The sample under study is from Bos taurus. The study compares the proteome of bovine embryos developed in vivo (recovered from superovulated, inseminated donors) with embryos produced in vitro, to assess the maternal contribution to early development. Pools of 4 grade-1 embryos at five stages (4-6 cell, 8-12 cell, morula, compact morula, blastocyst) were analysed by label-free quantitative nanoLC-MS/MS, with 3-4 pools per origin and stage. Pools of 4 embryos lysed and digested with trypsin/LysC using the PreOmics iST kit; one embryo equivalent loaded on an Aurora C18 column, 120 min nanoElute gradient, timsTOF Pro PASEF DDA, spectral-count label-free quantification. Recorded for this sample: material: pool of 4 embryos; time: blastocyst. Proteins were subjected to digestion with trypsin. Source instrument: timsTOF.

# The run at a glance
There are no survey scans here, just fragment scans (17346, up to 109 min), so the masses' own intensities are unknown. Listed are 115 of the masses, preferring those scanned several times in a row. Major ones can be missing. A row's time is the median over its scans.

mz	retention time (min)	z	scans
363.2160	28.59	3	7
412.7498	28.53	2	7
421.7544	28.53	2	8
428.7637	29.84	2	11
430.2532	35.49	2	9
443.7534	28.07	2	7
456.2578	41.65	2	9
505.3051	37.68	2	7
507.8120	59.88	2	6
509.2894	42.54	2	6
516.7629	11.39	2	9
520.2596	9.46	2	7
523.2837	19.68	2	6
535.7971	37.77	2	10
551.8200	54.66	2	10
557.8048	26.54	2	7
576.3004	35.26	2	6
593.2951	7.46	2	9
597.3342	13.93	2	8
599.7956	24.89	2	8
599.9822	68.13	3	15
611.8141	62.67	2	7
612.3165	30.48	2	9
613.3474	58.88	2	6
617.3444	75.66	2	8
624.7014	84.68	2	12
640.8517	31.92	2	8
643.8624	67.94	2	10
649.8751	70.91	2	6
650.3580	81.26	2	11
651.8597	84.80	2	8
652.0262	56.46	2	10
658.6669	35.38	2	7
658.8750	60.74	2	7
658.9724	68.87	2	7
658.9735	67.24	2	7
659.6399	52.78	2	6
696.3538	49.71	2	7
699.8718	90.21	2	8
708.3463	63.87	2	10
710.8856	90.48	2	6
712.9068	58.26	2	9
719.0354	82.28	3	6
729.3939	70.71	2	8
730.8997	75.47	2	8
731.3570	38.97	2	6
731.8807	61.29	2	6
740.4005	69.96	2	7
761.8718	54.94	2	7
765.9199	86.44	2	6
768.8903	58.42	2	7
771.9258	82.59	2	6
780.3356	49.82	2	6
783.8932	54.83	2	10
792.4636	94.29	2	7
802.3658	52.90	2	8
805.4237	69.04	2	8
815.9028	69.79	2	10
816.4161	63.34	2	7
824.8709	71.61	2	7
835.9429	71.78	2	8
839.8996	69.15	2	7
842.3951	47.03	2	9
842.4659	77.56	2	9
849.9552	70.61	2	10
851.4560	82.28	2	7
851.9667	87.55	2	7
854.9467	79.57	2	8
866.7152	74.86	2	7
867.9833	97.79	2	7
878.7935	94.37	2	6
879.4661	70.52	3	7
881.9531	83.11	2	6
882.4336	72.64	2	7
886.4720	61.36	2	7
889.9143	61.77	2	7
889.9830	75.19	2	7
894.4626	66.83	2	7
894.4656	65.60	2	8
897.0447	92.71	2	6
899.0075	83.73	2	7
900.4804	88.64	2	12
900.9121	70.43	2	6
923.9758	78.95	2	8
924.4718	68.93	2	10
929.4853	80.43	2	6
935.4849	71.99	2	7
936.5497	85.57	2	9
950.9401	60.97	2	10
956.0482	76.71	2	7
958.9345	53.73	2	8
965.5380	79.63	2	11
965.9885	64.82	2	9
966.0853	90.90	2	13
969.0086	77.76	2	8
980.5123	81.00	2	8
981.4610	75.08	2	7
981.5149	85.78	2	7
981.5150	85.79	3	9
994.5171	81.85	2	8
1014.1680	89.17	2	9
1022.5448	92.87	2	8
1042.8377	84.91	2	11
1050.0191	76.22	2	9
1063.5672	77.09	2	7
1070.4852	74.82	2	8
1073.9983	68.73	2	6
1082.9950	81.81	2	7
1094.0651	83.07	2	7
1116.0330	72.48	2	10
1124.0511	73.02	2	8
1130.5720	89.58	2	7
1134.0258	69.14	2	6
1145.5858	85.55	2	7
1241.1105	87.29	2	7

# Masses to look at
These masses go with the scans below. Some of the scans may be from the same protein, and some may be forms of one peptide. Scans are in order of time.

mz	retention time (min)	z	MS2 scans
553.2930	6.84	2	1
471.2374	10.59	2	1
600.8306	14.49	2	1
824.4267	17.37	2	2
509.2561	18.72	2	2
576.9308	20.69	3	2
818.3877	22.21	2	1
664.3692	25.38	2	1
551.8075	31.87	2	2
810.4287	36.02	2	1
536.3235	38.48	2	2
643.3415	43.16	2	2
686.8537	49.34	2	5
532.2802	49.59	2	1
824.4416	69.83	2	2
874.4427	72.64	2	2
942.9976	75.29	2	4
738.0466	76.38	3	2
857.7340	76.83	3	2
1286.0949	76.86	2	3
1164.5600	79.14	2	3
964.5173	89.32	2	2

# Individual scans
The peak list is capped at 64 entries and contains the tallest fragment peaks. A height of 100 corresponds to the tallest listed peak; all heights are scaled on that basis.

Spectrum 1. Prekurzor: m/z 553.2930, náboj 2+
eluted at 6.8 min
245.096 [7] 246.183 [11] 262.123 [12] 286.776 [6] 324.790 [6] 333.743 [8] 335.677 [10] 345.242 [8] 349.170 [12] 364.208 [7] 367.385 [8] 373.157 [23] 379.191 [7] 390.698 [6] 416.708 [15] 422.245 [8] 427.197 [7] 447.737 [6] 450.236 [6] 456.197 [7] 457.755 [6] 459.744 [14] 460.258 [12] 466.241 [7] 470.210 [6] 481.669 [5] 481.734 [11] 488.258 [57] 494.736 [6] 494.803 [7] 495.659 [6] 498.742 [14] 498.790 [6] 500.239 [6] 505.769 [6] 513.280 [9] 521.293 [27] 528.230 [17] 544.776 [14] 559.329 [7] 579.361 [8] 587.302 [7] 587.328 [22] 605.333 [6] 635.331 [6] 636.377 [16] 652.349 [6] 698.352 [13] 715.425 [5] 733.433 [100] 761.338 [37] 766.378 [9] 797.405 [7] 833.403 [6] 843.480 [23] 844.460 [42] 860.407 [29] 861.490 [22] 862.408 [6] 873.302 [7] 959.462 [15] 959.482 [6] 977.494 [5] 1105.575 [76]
Peptide call: PM(+15.99)QPGPHVVK 98%
Source protein: Filamin B (FLNB, E1BKX7)
Interpreted peaks: 246.183 -> y2 +VK, 579.361 -> y5 +PHV, 636.377 -> y6 +G, 733.433 -> y7 +P, 861.490 -> y8 +Q, 245.096 -> b2 +PM(+15.99), 373.157 -> b3 +Q, 470.210 -> b4 +P, 761.338 -> b7 +GPH, 860.407 -> b8 +V, 959.482 -> b9 +V, 844.460 -> y8-NH3, 521.293 -> precursor-CH4SO²⁺, 544.776 -> precursor-NH3²⁺, 1105.575 -> precursor, 587.328 -> int PGPHVV

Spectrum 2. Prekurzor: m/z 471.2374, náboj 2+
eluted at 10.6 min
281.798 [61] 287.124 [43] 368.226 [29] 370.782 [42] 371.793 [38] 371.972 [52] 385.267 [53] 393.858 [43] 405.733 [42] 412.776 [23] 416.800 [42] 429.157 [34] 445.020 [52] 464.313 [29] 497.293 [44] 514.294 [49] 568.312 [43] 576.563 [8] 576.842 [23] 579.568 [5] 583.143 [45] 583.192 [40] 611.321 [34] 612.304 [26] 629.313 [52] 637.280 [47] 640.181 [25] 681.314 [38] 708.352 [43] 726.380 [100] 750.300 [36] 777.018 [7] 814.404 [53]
Peptide call: LFTVSC(+57.02)SK 40%
Source protein: Circadian locomoter output cycles protein kaput (CLOCK, A0A3Q1MAE0), if the peptide is right
Interpreted peaks: 681.314 -> y6, 708.352 -> b6

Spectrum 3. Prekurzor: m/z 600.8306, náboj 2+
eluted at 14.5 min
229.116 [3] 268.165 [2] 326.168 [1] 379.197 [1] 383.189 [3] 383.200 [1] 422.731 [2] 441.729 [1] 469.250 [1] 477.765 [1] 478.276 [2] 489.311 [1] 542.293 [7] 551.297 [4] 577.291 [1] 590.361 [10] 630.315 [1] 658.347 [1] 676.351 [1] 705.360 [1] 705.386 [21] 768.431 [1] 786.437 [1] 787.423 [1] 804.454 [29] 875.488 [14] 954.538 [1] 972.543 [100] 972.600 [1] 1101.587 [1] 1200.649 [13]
Peptide call: VEPAVDTSRVK 99%
Source protein: Filamin B (FLNB, E1BKX7)
Interpreted peaks: 489.311 -> y4, 590.361 -> y5 +T, 705.386 -> y6 +D, 804.454 -> y7 +V, 875.488 -> y8 +A, 972.543 -> y9 +P, 1101.587 -> y10 +E, 551.297 -> y10²⁺, 229.116 -> b2 +VE, 326.168 -> b3 +P, 786.437 -> y7-H2O, 787.423 -> y7-NH3, 954.538 -> y9-H2O, 477.765 -> y9-H2O²⁺, 542.293 -> y10-H2O²⁺, 379.197 -> b4-H2O, 1200.649 -> precursor, 268.165 -> int PAV, 383.189 -> int PAVD

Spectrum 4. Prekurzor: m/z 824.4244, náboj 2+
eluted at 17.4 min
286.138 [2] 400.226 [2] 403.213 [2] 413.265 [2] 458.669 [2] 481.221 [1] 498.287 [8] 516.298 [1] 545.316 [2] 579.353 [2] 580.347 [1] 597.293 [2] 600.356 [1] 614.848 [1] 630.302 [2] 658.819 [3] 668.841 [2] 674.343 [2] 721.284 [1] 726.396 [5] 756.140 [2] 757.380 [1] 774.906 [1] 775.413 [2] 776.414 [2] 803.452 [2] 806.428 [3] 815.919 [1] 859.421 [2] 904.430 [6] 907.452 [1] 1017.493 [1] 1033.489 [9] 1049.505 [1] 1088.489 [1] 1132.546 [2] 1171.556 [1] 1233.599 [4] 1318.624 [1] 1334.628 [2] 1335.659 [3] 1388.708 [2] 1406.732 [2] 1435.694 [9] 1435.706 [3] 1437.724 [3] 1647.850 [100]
Peptide call: VITTTVEETEQRNK 99%
Source protein: Epiplakin 1 (EPPK1, A0A3Q1LMV9)
Interpreted peaks: 545.316 -> y4, 775.413 -> y6 +TE, 904.430 -> y7 +E, 1033.489 -> y8 +E, 1132.546 -> y9 +V, 1233.599 -> y10 +T, 1435.706 -> y12 +TT, 774.906 -> y13²⁺ +I, 516.298 -> b5, 400.226 -> y3-NH3, 658.819 -> y11-H2O²⁺, 498.287 -> b5-H2O, 726.396 -> b7-H2O, 815.919 -> precursor-NH3²⁺, 1647.850 -> precursor

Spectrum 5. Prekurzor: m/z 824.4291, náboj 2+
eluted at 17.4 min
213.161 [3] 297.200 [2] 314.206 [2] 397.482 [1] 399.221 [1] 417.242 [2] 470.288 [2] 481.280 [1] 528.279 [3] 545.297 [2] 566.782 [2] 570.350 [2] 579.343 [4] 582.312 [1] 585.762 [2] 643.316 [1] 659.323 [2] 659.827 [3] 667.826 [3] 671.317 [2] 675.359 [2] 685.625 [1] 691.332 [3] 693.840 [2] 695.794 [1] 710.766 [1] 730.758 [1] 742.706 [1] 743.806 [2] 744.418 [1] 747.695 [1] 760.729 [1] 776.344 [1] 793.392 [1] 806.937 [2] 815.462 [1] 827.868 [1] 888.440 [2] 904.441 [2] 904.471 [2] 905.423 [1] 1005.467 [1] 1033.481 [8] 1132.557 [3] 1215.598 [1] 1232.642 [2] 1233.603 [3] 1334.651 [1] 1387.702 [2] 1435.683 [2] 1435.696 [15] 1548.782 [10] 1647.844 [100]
Same precursor as scan 4 and at about the same time. Shared peaks include that scan's y7, y8, y9, y10 and y12.
Peptide call: VITTTVEETEQRNK 99%
Source protein: Epiplakin 1 (EPPK1, A0A3Q1LMV9)
Interpreted peaks: 904.441 -> y7, 1033.481 -> y8 +E, 1132.557 -> y9 +V, 566.782 -> y9²⁺, 1233.603 -> y10 +T, 1334.651 -> y11 +T, 667.826 -> y11²⁺, 1435.696 -> y12 +T, 1548.782 -> y13 +I, 213.161 -> b2 +VI, 314.206 -> b3 +T, 744.418 -> b7, 1387.702 -> b12, 1215.598 -> y10-H2O, 1647.844 -> precursor

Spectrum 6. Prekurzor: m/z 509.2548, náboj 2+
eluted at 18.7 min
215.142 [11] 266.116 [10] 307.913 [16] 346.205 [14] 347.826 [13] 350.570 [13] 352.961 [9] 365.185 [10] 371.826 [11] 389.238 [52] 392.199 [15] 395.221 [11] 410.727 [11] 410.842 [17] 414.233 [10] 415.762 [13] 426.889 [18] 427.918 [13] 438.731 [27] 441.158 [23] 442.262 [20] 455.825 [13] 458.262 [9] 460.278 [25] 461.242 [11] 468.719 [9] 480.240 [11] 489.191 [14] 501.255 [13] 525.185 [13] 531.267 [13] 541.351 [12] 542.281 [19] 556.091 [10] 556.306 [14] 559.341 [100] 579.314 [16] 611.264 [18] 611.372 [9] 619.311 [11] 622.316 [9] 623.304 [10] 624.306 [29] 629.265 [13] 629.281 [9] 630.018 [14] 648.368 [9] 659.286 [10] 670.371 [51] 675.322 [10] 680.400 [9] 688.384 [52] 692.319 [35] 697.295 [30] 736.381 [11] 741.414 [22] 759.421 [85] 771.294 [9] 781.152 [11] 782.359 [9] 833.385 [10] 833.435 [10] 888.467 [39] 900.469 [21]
Peptide call: EEAEVALEK 99%
Source protein: Regulator of microtubule dynamics protein 3 (RMDN3, Q1JQC5)
Interpreted peaks: 389.238 -> y3 +LEK, 460.278 -> y4 +A, 559.341 -> y5 +V, 688.384 -> y6 +E, 759.421 -> y7 +A, 888.467 -> y8 +E, 629.281 -> b6, 442.262 -> y4-H2O, 670.371 -> y6-H2O, 741.414 -> y7-H2O, 441.158 -> b4-H2O, 611.264 -> b6-H2O

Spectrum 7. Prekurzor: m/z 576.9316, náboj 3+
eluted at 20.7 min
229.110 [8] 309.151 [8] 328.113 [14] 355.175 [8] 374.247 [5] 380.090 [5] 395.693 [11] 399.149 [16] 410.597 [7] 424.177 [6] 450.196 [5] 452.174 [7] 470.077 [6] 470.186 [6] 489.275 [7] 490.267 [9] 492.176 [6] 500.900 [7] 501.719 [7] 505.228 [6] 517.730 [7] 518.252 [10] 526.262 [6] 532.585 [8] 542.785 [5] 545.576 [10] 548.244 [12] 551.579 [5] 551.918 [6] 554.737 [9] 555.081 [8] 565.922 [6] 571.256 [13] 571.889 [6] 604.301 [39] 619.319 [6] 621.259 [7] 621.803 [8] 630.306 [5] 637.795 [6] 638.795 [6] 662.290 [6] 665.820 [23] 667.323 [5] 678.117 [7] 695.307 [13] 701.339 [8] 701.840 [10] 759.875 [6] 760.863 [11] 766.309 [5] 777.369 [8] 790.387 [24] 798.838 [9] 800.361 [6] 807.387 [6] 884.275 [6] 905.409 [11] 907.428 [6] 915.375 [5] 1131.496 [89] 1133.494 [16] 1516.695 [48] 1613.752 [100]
Peptide call: DPDAAKPEDWDDRAK 99%
Source protein: Calreticulin (CALR, P52193)
Interpreted peaks: 374.247 -> y3 +RAK, 489.275 -> y4 +D, 604.301 -> y5 +D, 790.387 -> y6 +W, 395.693 -> y6²⁺, 905.409 -> y7 +D, 517.730 -> y8²⁺ +E, 1131.496 -> y9 +P, 630.306 -> y10²⁺ +K, 665.820 -> y11²⁺ +A, 701.339 -> y12²⁺ +A, 1516.695 -> y13 +D, 1613.752 -> y14 +P, 807.387 -> y14²⁺, 328.113 -> b3 +DPD, 399.149 -> b4 +A, 470.186 -> b5 +A, 452.174 -> b5-H2O, 554.737 -> b10-NH3²⁺, 571.256 -> precursor-NH3³⁺, 701.840 -> y12²⁺ M+1

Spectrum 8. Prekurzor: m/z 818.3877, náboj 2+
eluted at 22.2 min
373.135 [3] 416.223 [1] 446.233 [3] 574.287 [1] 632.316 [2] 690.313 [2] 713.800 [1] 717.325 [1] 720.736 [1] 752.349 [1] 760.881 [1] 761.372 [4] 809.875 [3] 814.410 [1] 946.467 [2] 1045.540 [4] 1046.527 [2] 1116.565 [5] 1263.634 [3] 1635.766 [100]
Peptide call: DQEFAVDTRGAGGQGK 99%
Source protein: Filamin B (FLNB, E1BKX7)
Interpreted peaks: 446.233 -> y5, 574.287 -> y7 +GA, 416.223 -> y9²⁺ +TR, 946.467 -> y10 +D, 1045.540 -> y11 +V, 1116.565 -> y12 +A, 1263.634 -> y13 +F, 632.316 -> y13²⁺, 760.881 -> y15²⁺ +QE, 373.135 -> b3 +DQE, 690.313 -> b6 +FAV, 814.410 -> y9-NH3, 752.349 -> y15-NH3²⁺, 809.875 -> precursor-NH3²⁺, 1635.766 -> precursor

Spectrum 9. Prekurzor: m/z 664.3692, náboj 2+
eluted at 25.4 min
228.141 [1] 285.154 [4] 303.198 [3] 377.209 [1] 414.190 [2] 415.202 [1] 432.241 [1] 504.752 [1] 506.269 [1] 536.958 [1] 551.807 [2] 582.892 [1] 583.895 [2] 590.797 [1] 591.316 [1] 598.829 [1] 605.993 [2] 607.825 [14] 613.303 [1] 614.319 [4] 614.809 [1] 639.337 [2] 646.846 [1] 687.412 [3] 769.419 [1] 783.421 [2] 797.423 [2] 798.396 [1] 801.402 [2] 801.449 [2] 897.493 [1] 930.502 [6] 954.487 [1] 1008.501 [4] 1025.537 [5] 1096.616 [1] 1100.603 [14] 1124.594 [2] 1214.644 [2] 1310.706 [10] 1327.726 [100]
Peptide call: INGLENRVEVGK 99%
Source protein: Filamin B (FLNB, E1BKX7)
Interpreted peaks: 303.198 -> y3 +VGK, 432.241 -> y4 +E, 687.412 -> y6 +RV, 801.449 -> y7 +N, 930.502 -> y8 +E, 1100.603 -> y10 +GL, 1214.644 -> y11 +N, 607.825 -> y11²⁺, 285.154 -> b3 +ING, 797.423 -> b7, 1025.537 -> b9 +VE, 1124.594 -> b10 +V, 591.316 -> b11²⁺ +G, 598.829 -> y11-H2O²⁺, 1008.501 -> b9-NH3, 504.752 -> b9-NH3²⁺, 1327.726 -> precursor

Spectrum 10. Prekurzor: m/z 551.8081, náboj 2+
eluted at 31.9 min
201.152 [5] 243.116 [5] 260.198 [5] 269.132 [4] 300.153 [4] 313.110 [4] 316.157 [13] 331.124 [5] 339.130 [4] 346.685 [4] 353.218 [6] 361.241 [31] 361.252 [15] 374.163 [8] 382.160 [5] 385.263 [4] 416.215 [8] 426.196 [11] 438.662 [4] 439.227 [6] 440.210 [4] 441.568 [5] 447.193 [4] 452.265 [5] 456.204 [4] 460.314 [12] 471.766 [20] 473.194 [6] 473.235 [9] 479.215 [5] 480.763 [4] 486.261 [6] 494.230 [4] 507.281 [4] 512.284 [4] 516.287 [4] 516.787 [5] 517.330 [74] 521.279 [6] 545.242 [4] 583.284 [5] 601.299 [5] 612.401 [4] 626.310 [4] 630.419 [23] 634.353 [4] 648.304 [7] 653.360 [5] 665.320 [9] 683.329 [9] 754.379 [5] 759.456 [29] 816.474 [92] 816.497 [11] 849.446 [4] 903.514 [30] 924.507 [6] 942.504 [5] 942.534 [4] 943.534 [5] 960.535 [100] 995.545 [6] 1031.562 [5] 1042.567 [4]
Peptide call: AAGSGELGVTIK 99%
Source protein: Filamin B (FLNB, E1BKX7)
Interpreted peaks: 260.198 -> y2 +IK, 361.241 -> y3 +T, 460.314 -> y4 +V, 517.330 -> y5 +G, 630.419 -> y6 +L, 759.456 -> y7 +E, 816.474 -> y8 +G, 903.514 -> y9 +S, 452.265 -> y9²⁺, 960.535 -> y10 +G, 480.763 -> y10²⁺, 1031.562 -> y11 +A, 516.287 -> y11²⁺, 473.194 -> b6, 612.401 -> y6-H2O, 942.534 -> y10-H2O, 471.766 -> y10-H2O²⁺, 507.281 -> y11-H2O²⁺, 300.153 -> int GEL, 331.124 -> int GSGE, 516.787 -> y11²⁺ M+1, 943.534 -> y10-H2O M+1

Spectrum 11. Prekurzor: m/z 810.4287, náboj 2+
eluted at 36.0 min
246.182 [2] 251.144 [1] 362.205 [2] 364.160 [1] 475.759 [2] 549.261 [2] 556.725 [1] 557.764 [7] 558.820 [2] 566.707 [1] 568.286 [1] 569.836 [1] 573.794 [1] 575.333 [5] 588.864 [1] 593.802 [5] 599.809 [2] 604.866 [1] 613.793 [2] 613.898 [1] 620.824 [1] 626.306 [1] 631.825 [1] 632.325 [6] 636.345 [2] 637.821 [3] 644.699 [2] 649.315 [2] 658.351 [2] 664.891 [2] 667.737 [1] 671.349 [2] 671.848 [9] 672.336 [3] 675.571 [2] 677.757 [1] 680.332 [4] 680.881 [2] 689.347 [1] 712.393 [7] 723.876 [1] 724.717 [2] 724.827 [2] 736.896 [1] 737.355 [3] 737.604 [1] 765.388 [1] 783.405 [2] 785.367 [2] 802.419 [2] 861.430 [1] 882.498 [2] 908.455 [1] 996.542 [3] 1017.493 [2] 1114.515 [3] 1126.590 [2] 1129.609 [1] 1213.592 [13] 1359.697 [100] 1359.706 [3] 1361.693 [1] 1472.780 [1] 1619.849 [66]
Peptide call: FIPHENGIHTIDVK 90%
Source protein: Filamin B (FLNB, E1BKX7)
Interpreted peaks: 246.182 -> y2 +VK, 575.333 -> y5 +TID, 712.393 -> y6 +H, 882.498 -> y8 +GI, 996.542 -> y9 +N, 631.825 -> y11²⁺ +HE, 1359.706 -> y12 +P, 1472.780 -> y13 +I, 736.896 -> y13²⁺, 908.455 -> b8, 573.794 -> b10²⁺ +HT, 671.349 -> y12-H2O²⁺, 671.848 -> y12-NH3²⁺, 1619.849 -> precursor

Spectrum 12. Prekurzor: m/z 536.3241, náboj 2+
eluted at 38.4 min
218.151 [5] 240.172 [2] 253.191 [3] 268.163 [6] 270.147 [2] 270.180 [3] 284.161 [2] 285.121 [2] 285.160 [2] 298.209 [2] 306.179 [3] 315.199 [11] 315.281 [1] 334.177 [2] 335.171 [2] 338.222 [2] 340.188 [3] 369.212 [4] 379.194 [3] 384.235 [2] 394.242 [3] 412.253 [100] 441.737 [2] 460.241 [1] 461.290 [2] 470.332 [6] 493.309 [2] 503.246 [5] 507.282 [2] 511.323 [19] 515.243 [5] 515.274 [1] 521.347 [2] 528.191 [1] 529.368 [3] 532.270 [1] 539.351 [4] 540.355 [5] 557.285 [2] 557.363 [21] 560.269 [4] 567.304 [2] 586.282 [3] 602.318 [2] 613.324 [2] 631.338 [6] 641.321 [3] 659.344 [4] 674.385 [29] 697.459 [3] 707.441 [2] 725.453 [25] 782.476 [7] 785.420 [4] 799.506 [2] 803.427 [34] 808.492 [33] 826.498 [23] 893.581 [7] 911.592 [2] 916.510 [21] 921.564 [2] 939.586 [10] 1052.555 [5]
Peptide call: VSKPVTLEAK 85%
Source protein: FERM domain containing 4B (FRMD4B, A0A3Q1M031)
Interpreted peaks: 218.151 -> y2 +AK, 315.199 -> b3 +VSK, 412.253 -> b4 +P, 511.323 -> b5 +V, 725.453 -> b7 +TL, 394.242 -> b4-H2O, 493.309 -> b5-H2O, 707.441 -> b7-H2O, 697.459 -> a7
Further peaks fit a co-eluting peptide: GPLEYVPPAK (2+), giving 268.163 -> b3, 560.269 -> b5, 674.385 -> y6, 803.427 -> y7, 916.510 -> y8

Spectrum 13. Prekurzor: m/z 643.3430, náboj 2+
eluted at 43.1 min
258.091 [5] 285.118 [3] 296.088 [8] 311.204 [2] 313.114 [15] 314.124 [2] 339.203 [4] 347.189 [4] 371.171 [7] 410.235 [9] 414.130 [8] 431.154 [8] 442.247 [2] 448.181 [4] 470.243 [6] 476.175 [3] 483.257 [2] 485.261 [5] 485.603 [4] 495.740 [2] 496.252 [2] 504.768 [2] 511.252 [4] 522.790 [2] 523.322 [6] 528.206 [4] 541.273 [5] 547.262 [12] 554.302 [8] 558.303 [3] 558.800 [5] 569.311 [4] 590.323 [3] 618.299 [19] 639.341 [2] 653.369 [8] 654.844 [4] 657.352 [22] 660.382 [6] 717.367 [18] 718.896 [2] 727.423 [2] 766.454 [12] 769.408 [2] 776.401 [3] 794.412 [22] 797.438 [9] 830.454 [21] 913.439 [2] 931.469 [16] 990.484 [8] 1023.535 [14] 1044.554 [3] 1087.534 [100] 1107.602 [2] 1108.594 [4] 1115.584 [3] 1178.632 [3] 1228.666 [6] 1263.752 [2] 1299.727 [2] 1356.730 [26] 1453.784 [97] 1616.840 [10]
Peptide call: VVPC(+57.02)LVAPM(+15.99)AGR 99%
Source protein: Filamin B (FLNB, E1BKX7)
Interpreted peaks: 547.262 -> y5, 618.299 -> y6 +A, 717.367 -> y7 +V, 830.454 -> y8 +L, 990.484 -> y9 +C(+57.02), 495.740 -> y9²⁺, 1087.534 -> y10 +P, 569.311 -> b5, 554.302 -> y6-CH4SO, 653.369 -> y7-CH4SO, 766.454 -> y8-CH4SO, 1023.535 -> y10-CH4SO, 371.171 -> int PC(+57.02)L, 470.243 -> int VPC(+57.02)L

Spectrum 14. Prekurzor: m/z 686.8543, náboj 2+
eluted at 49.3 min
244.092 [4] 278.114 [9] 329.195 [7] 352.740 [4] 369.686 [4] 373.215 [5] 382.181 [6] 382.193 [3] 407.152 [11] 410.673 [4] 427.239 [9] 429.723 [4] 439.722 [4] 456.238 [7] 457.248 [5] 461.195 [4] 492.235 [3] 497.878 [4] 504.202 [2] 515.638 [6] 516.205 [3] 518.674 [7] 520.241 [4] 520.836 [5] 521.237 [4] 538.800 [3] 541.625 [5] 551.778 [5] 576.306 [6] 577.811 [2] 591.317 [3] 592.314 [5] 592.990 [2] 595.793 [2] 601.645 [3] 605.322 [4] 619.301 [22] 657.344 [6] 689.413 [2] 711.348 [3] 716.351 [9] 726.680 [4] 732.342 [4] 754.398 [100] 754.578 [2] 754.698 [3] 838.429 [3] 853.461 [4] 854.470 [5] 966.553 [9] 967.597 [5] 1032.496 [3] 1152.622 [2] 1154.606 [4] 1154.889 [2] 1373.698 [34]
Peptide call: YGGELVPHFPTR 99%
Source protein: Filamin B (FLNB, E1BKX7)
Interpreted peaks: 373.215 -> y3 +PTR, 657.344 -> y5 +HF, 754.398 -> y6 +P, 853.461 -> y7 +V, 427.239 -> y7²⁺, 966.553 -> y8 +L, 1152.622 -> y10 +GE, 605.322 -> y11²⁺ +G, 278.114 -> b3 +YGG, 407.152 -> b4 +E, 520.241 -> b5 +L, 619.301 -> b6 +V, 716.351 -> b7 +P, 591.317 -> a6, 244.092 -> int GGE

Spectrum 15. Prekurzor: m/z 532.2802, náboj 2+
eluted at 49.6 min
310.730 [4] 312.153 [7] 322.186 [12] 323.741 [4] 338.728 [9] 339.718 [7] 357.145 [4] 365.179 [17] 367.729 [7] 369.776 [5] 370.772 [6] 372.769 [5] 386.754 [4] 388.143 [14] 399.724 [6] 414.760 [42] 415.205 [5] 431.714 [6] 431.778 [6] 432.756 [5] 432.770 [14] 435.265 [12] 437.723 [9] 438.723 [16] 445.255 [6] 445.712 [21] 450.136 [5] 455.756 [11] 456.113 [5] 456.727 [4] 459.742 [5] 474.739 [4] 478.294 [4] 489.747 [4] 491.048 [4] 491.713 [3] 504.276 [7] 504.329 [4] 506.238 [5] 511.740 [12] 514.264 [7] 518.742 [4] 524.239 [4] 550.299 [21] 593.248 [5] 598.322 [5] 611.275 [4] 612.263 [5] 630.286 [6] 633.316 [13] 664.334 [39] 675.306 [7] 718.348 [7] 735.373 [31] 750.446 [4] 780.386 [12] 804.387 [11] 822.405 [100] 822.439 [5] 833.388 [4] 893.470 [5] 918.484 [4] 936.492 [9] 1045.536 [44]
Peptide call: QLSANDLFR 99%
Source protein: Epiplakin 1 (EPPK1, A0A3Q1LMV9)
Interpreted peaks: 322.186 -> y2 +FR, 435.265 -> y3 +L, 550.299 -> y4 +D, 664.334 -> y5 +N, 735.373 -> y6 +A, 822.405 -> y7 +S, 514.264 -> b5, 718.348 -> y6-NH3, 804.387 -> y7-H2O, 918.484 -> y8-NH3, 459.742 -> y8-NH3²⁺, 312.153 -> b3-NH3, 611.275 -> b6-H2O, 612.263 -> b6-NH3, 388.143 -> int SAND

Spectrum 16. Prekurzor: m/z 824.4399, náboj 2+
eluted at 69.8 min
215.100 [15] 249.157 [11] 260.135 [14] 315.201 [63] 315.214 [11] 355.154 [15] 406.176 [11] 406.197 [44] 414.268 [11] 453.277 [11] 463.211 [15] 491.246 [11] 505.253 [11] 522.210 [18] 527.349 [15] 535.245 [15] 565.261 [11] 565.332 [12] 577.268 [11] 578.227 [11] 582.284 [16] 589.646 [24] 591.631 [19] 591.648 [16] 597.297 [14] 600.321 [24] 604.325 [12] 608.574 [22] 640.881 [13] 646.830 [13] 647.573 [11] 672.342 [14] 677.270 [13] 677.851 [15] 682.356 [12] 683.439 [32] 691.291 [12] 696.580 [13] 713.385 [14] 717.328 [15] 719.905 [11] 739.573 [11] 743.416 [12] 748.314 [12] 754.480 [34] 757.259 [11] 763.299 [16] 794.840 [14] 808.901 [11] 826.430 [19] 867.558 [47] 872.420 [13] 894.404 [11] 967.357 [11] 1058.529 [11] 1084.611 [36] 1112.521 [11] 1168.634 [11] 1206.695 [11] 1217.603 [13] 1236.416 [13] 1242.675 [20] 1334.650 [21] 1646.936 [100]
Peptide call: YLEGTGC(+57.02)IAGVLVPAK 99%
Source protein: Epiplakin 1 (EPPK1, A0A3Q1LMV9)
Interpreted peaks: 315.201 -> y3 +PAK, 414.268 -> y4 +V, 527.349 -> y5 +L, 683.439 -> y7 +GV, 754.480 -> y8 +A, 867.558 -> y9 +I, 1084.611 -> y11 +GC(+57.02), 1242.675 -> y13 +GT, 406.197 -> b3 +YLE, 463.211 -> b4 +G, 894.404 -> b8, 1168.634 -> y12-NH3, 677.851 -> y14-NH3²⁺, 763.299 -> b7-H2O, 249.157 -> a2

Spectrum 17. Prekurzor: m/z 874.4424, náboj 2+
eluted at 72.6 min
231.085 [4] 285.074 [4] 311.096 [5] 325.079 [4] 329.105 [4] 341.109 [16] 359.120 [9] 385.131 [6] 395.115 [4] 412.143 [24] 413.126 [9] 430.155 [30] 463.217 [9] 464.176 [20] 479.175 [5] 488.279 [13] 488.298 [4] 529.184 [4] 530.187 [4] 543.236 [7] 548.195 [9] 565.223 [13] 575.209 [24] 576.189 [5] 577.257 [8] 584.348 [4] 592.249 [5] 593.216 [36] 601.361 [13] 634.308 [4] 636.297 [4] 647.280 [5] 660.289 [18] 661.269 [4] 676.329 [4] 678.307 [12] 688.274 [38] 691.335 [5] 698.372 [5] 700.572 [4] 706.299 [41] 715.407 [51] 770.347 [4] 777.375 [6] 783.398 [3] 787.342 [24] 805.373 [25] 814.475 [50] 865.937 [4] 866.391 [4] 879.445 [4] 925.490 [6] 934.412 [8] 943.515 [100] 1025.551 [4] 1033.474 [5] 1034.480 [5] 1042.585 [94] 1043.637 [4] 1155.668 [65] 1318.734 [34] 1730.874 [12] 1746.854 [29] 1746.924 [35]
Peptide call: ENDAYLVEVNLNNIK 99%
Source protein: Tropomodulin 3 (TMOD3, A0AAA9RRS3)
Interpreted peaks: 488.279 -> y4, 601.361 -> y5 +L, 715.407 -> y6 +N, 814.475 -> y7 +V, 943.515 -> y8 +E, 1042.585 -> y9 +V, 1155.668 -> y10 +L, 1318.734 -> y11 +Y, 359.120 -> b3 +END, 430.155 -> b4 +A, 593.216 -> b5 +Y, 706.299 -> b6 +L, 805.373 -> b7 +V, 934.412 -> b8 +E, 1033.474 -> b9 +V, 584.348 -> y5-NH3, 698.372 -> y6-NH3, 1025.551 -> y9-NH3, 341.109 -> b3-H2O, 412.143 -> b4-H2O, 413.126 -> b4-NH3, 575.209 -> b5-H2O, 576.189 -> b5-NH3, 565.223 -> a5, 678.307 -> a6, 777.375 -> a7, 865.937 -> precursor-NH3²⁺, 463.217 -> int DAYL, 464.176 -> int NDAY, 1034.480 -> b9 M+1

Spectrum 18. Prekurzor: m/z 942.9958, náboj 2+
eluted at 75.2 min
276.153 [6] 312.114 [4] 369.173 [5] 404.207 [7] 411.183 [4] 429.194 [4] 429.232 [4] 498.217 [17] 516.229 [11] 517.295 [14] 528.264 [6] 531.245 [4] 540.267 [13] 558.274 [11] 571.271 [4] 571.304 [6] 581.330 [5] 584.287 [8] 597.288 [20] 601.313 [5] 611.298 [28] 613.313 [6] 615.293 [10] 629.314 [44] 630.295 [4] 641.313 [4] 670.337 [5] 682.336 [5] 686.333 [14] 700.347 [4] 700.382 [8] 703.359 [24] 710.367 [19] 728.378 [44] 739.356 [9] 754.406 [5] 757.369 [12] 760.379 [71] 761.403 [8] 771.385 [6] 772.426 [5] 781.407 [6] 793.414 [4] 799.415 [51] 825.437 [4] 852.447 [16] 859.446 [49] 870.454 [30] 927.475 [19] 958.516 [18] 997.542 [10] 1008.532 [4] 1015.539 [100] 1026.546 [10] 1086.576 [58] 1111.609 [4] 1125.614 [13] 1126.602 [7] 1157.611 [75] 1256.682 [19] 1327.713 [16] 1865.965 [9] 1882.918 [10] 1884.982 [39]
Peptide call: LSVEEAVAAGVVGGELQEK 99%
Source protein: Epiplakin 1 (EPPK1, A0A3Q1LMV9)
Interpreted peaks: 276.153 -> y2 +EK, 404.207 -> y3 +Q, 517.295 -> y4 +L, 703.359 -> y6 +GE, 760.379 -> y7 +G, 859.446 -> y8 +V, 958.516 -> y9 +V, 1015.539 -> y10 +G, 1086.576 -> y11 +A, 1157.611 -> y12 +A, 1256.682 -> y13 +V, 1327.713 -> y14 +A, 429.232 -> b4, 558.274 -> b5 +E, 629.314 -> b6 +A, 728.378 -> b7 +V, 799.415 -> b8 +A, 870.454 -> b9 +A, 927.475 -> b10 +G, 1026.546 -> b11 +V, 1125.614 -> b12 +V, 686.333 -> y6-NH3, 540.267 -> b5-H2O, 611.298 -> b6-H2O, 710.367 -> b7-H2O, 781.407 -> b8-H2O, 852.447 -> b9-H2O, 1008.532 -> b11-H2O, 601.313 -> a6, 700.382 -> a7, 1884.982 -> precursor, 429.194 -> int VEEA

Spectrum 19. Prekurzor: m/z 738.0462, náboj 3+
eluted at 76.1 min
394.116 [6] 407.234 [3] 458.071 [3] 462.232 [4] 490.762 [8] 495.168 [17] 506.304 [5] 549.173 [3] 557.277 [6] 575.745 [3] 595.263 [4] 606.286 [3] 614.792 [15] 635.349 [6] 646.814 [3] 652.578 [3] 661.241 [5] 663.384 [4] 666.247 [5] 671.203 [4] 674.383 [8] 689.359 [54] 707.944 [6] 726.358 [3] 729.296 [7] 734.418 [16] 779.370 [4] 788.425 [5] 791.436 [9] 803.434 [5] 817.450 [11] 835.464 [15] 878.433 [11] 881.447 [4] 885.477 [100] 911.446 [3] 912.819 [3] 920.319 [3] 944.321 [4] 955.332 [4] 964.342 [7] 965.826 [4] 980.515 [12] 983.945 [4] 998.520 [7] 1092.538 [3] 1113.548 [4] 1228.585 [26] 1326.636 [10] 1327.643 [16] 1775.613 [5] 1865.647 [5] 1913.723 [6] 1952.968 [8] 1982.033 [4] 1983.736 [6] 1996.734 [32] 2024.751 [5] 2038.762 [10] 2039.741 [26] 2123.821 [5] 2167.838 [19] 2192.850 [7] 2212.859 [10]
Peptide call: GLHVVEVTYDDVPVPNSPFK 99%
Source protein: Filamin B (FLNB, E1BKX7)
Interpreted peaks: 689.359 -> y6, 788.425 -> y7 +V, 885.477 -> y8 +P, 407.234 -> b4, 506.304 -> b5 +V, 635.349 -> b6 +E, 734.418 -> b7 +V, 835.464 -> b8 +T, 998.520 -> b9 +Y, 1113.548 -> b10 +D, 557.277 -> b10²⁺, 1228.585 -> b11 +D, 614.792 -> b11²⁺, 1327.643 -> b12 +V, 911.446 -> b17²⁺, 817.450 -> b8-H2O, 980.515 -> b9-H2O, 490.762 -> b9-H2O²⁺, 495.168 -> int TYDD

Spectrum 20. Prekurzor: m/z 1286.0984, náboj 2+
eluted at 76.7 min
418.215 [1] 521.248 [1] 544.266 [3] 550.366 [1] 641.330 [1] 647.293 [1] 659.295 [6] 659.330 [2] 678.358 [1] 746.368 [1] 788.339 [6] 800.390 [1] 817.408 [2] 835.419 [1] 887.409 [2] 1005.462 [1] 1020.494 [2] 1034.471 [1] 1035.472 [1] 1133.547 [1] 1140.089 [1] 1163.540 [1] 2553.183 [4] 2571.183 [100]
Peptide call: FTVDTISAGQGDVM(+15.99)VFVEDPEGNK 90%
Source protein: Filamin B (FLNB, E1BKX7)
Interpreted peaks: 544.266 -> y5, 659.295 -> y6 +D, 788.339 -> y7 +E, 887.409 -> y8 +V, 1034.471 -> y9 +F, 1133.547 -> y10 +V, 835.419 -> b8, 1020.494 -> b10 +GQ, 659.330 -> b6-H2O, 746.368 -> b7-H2O, 817.408 -> b8-H2O, 2571.183 -> precursor, 1035.472 -> y9 M+1

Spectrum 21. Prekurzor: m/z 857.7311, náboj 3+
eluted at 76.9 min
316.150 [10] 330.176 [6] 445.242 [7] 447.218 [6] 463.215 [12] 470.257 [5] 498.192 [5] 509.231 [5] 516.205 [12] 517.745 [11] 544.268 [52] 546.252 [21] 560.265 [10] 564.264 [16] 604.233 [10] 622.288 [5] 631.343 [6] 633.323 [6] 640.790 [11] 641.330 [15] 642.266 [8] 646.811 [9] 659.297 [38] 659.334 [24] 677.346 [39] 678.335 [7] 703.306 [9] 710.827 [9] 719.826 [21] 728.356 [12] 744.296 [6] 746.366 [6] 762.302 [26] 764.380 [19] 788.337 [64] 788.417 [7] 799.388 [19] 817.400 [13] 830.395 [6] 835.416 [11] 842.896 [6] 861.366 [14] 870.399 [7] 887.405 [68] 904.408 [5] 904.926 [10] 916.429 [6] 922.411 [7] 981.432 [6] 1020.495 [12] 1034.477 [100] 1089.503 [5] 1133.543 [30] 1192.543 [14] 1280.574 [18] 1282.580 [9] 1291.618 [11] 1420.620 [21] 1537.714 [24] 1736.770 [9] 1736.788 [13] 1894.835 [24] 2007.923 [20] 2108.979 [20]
The same neutral mass as scan 20, at another charge and at about the same time. Shared peaks include scan 20's b8, b10, y5, y6, y7, y8, y9 and y10.
Peptide call: FTVDTISAGQGDVM(+15.99)VFVEDPEGNK 99%
Source protein: Filamin B (FLNB, E1BKX7)
Interpreted peaks: 447.218 -> y4, 544.268 -> y5 +P, 659.297 -> y6 +D, 788.337 -> y7 +E, 887.405 -> y8 +V, 1034.477 -> y9 +F, 517.745 -> y9²⁺, 1133.543 -> y10 +V, 1280.574 -> y11 +M(+15.99), 640.790 -> y11²⁺, 904.408 -> y17²⁺, 1894.835 -> y18 +S, 2007.923 -> y19 +I, 2108.979 -> y20 +T, 463.215 -> b4, 564.264 -> b5 +T, 677.346 -> b6 +I, 764.380 -> b7 +S, 835.416 -> b8 +A, 1020.495 -> b10 +GQ, 1192.543 -> b12 +GD, 1291.618 -> b13 +V, 1537.714 -> b15 +M(+15.99)V, 642.266 -> y6-NH3, 509.231 -> y9-NH3²⁺, 330.176 -> b3-H2O, 546.252 -> b5-H2O, 659.334 -> b6-H2O, 746.366 -> b7-H2O, 817.400 -> b8-H2O, 316.150 -> int TVD

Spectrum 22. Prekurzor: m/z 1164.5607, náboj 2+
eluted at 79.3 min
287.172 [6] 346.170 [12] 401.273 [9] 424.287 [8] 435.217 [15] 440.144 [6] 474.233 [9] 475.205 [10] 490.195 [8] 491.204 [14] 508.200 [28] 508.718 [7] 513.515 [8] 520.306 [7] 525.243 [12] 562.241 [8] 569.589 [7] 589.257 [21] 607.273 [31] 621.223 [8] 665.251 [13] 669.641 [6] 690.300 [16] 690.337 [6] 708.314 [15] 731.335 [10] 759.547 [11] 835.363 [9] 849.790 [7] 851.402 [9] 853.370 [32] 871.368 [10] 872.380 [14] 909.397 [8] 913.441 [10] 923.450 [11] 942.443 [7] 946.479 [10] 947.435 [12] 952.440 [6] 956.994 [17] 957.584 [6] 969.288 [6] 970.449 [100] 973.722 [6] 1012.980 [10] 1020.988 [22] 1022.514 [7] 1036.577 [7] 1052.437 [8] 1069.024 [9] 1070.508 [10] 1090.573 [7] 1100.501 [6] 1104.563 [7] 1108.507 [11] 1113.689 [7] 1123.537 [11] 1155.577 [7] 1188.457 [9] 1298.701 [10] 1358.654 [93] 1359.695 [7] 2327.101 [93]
Peptide call: DGTYAVTYVPLTAGM(+15.99)YTLTM(+15.99)K 90%
Source protein: Filamin B (FLNB, E1BKX7)
Interpreted peaks: 1358.654 -> y12, 946.479 -> y17²⁺, 508.200 -> b5, 607.273 -> b6 +V, 708.314 -> b7 +T, 871.368 -> b8 +Y, 970.449 -> b9 +V, 490.195 -> b5-H2O, 589.257 -> b6-H2O, 690.300 -> b7-H2O, 853.370 -> b8-H2O, 952.440 -> b9-H2O, 1155.577 -> precursor-H2O²⁺

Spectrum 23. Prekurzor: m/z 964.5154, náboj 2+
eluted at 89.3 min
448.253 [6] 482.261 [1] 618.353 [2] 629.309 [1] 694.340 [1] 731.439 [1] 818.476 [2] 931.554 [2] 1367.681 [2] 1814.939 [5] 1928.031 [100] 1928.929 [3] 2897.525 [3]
Peptide call: LPGDVTEGEVISLGLPFGK 90%
Source protein: Polypyrimidine tract-binding protein 1 (PTBP1, Q8WN55)
Interpreted peaks: 448.253 -> y4, 618.353 -> y6 +GL, 731.439 -> y7 +L, 818.476 -> y8 +S, 931.554 -> y9 +I, 1814.939 -> y18, 482.261 -> b5, 1367.681 -> b14, 694.340 -> b7-H2O, 1928.031 -> precursor

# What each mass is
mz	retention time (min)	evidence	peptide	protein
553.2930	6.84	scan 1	PM(+15.99)QPGPHVVK	FLNB
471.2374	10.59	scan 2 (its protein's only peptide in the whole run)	LFTVSC(+57.02)SK (only a guess)	CLOCK, if the peptide is right (rests on one peptide)
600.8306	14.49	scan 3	VEPAVDTSRVK	FLNB
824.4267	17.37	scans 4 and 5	VITTTVEETEQRNK	EPPK1
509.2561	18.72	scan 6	EEAEVALEK	RMDN3
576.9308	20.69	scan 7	DPDAAKPEDWDDRAK	CALR
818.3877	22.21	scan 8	DQEFAVDTRGAGGQGK	FLNB
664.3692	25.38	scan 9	INGLENRVEVGK	FLNB
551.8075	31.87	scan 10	AAGSGELGVTIK	FLNB
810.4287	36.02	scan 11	FIPHENGIHTIDVK	FLNB
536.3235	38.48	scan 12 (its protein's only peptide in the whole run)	VSKPVTLEAK	FRMD4B (rests on one peptide)
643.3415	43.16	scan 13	VVPC(+57.02)LVAPM(+15.99)AGR	FLNB
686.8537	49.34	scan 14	YGGELVPHFPTR	FLNB
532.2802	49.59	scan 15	QLSANDLFR	EPPK1
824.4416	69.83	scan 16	YLEGTGC(+57.02)IAGVLVPAK	EPPK1
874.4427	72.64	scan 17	ENDAYLVEVNLNNIK	TMOD3
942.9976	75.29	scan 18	LSVEEAVAAGVVGGELQEK	EPPK1
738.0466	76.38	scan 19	GLHVVEVTYDDVPVPNSPFK	FLNB
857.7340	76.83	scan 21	FTVDTISAGQGDVM(+15.99)VFVEDPEGNK	FLNB
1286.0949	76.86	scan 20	FTVDTISAGQGDVM(+15.99)VFVEDPEGNK	FLNB
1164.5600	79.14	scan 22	DGTYAVTYVPLTAGM(+15.99)YTLTM(+15.99)K	FLNB
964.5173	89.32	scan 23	LPGDVTEGEVISLGLPFGK	PTBP1

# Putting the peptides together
- Scans 1, 3, 8, 9, 10, 11, 13, 14, 19, 20, 21 and 22: 11 peptides of Filamin B (FLNB, E1BKX7). These scans cover residues 277-300, 420-429, 481-492, 949-976, 988-999, 1187-1219, 1222-1232, 1300-1319 and 2378-2391 of its 2633 residues.
- Scans 4, 5, 15, 16 and 18: 4 peptides of Epiplakin 1 (EPPK1, A0A3Q1LMV9). These scans cover residues 1526-1534, 1829-1842, 2217-2232 and 2279-2297 of its 3449 residues.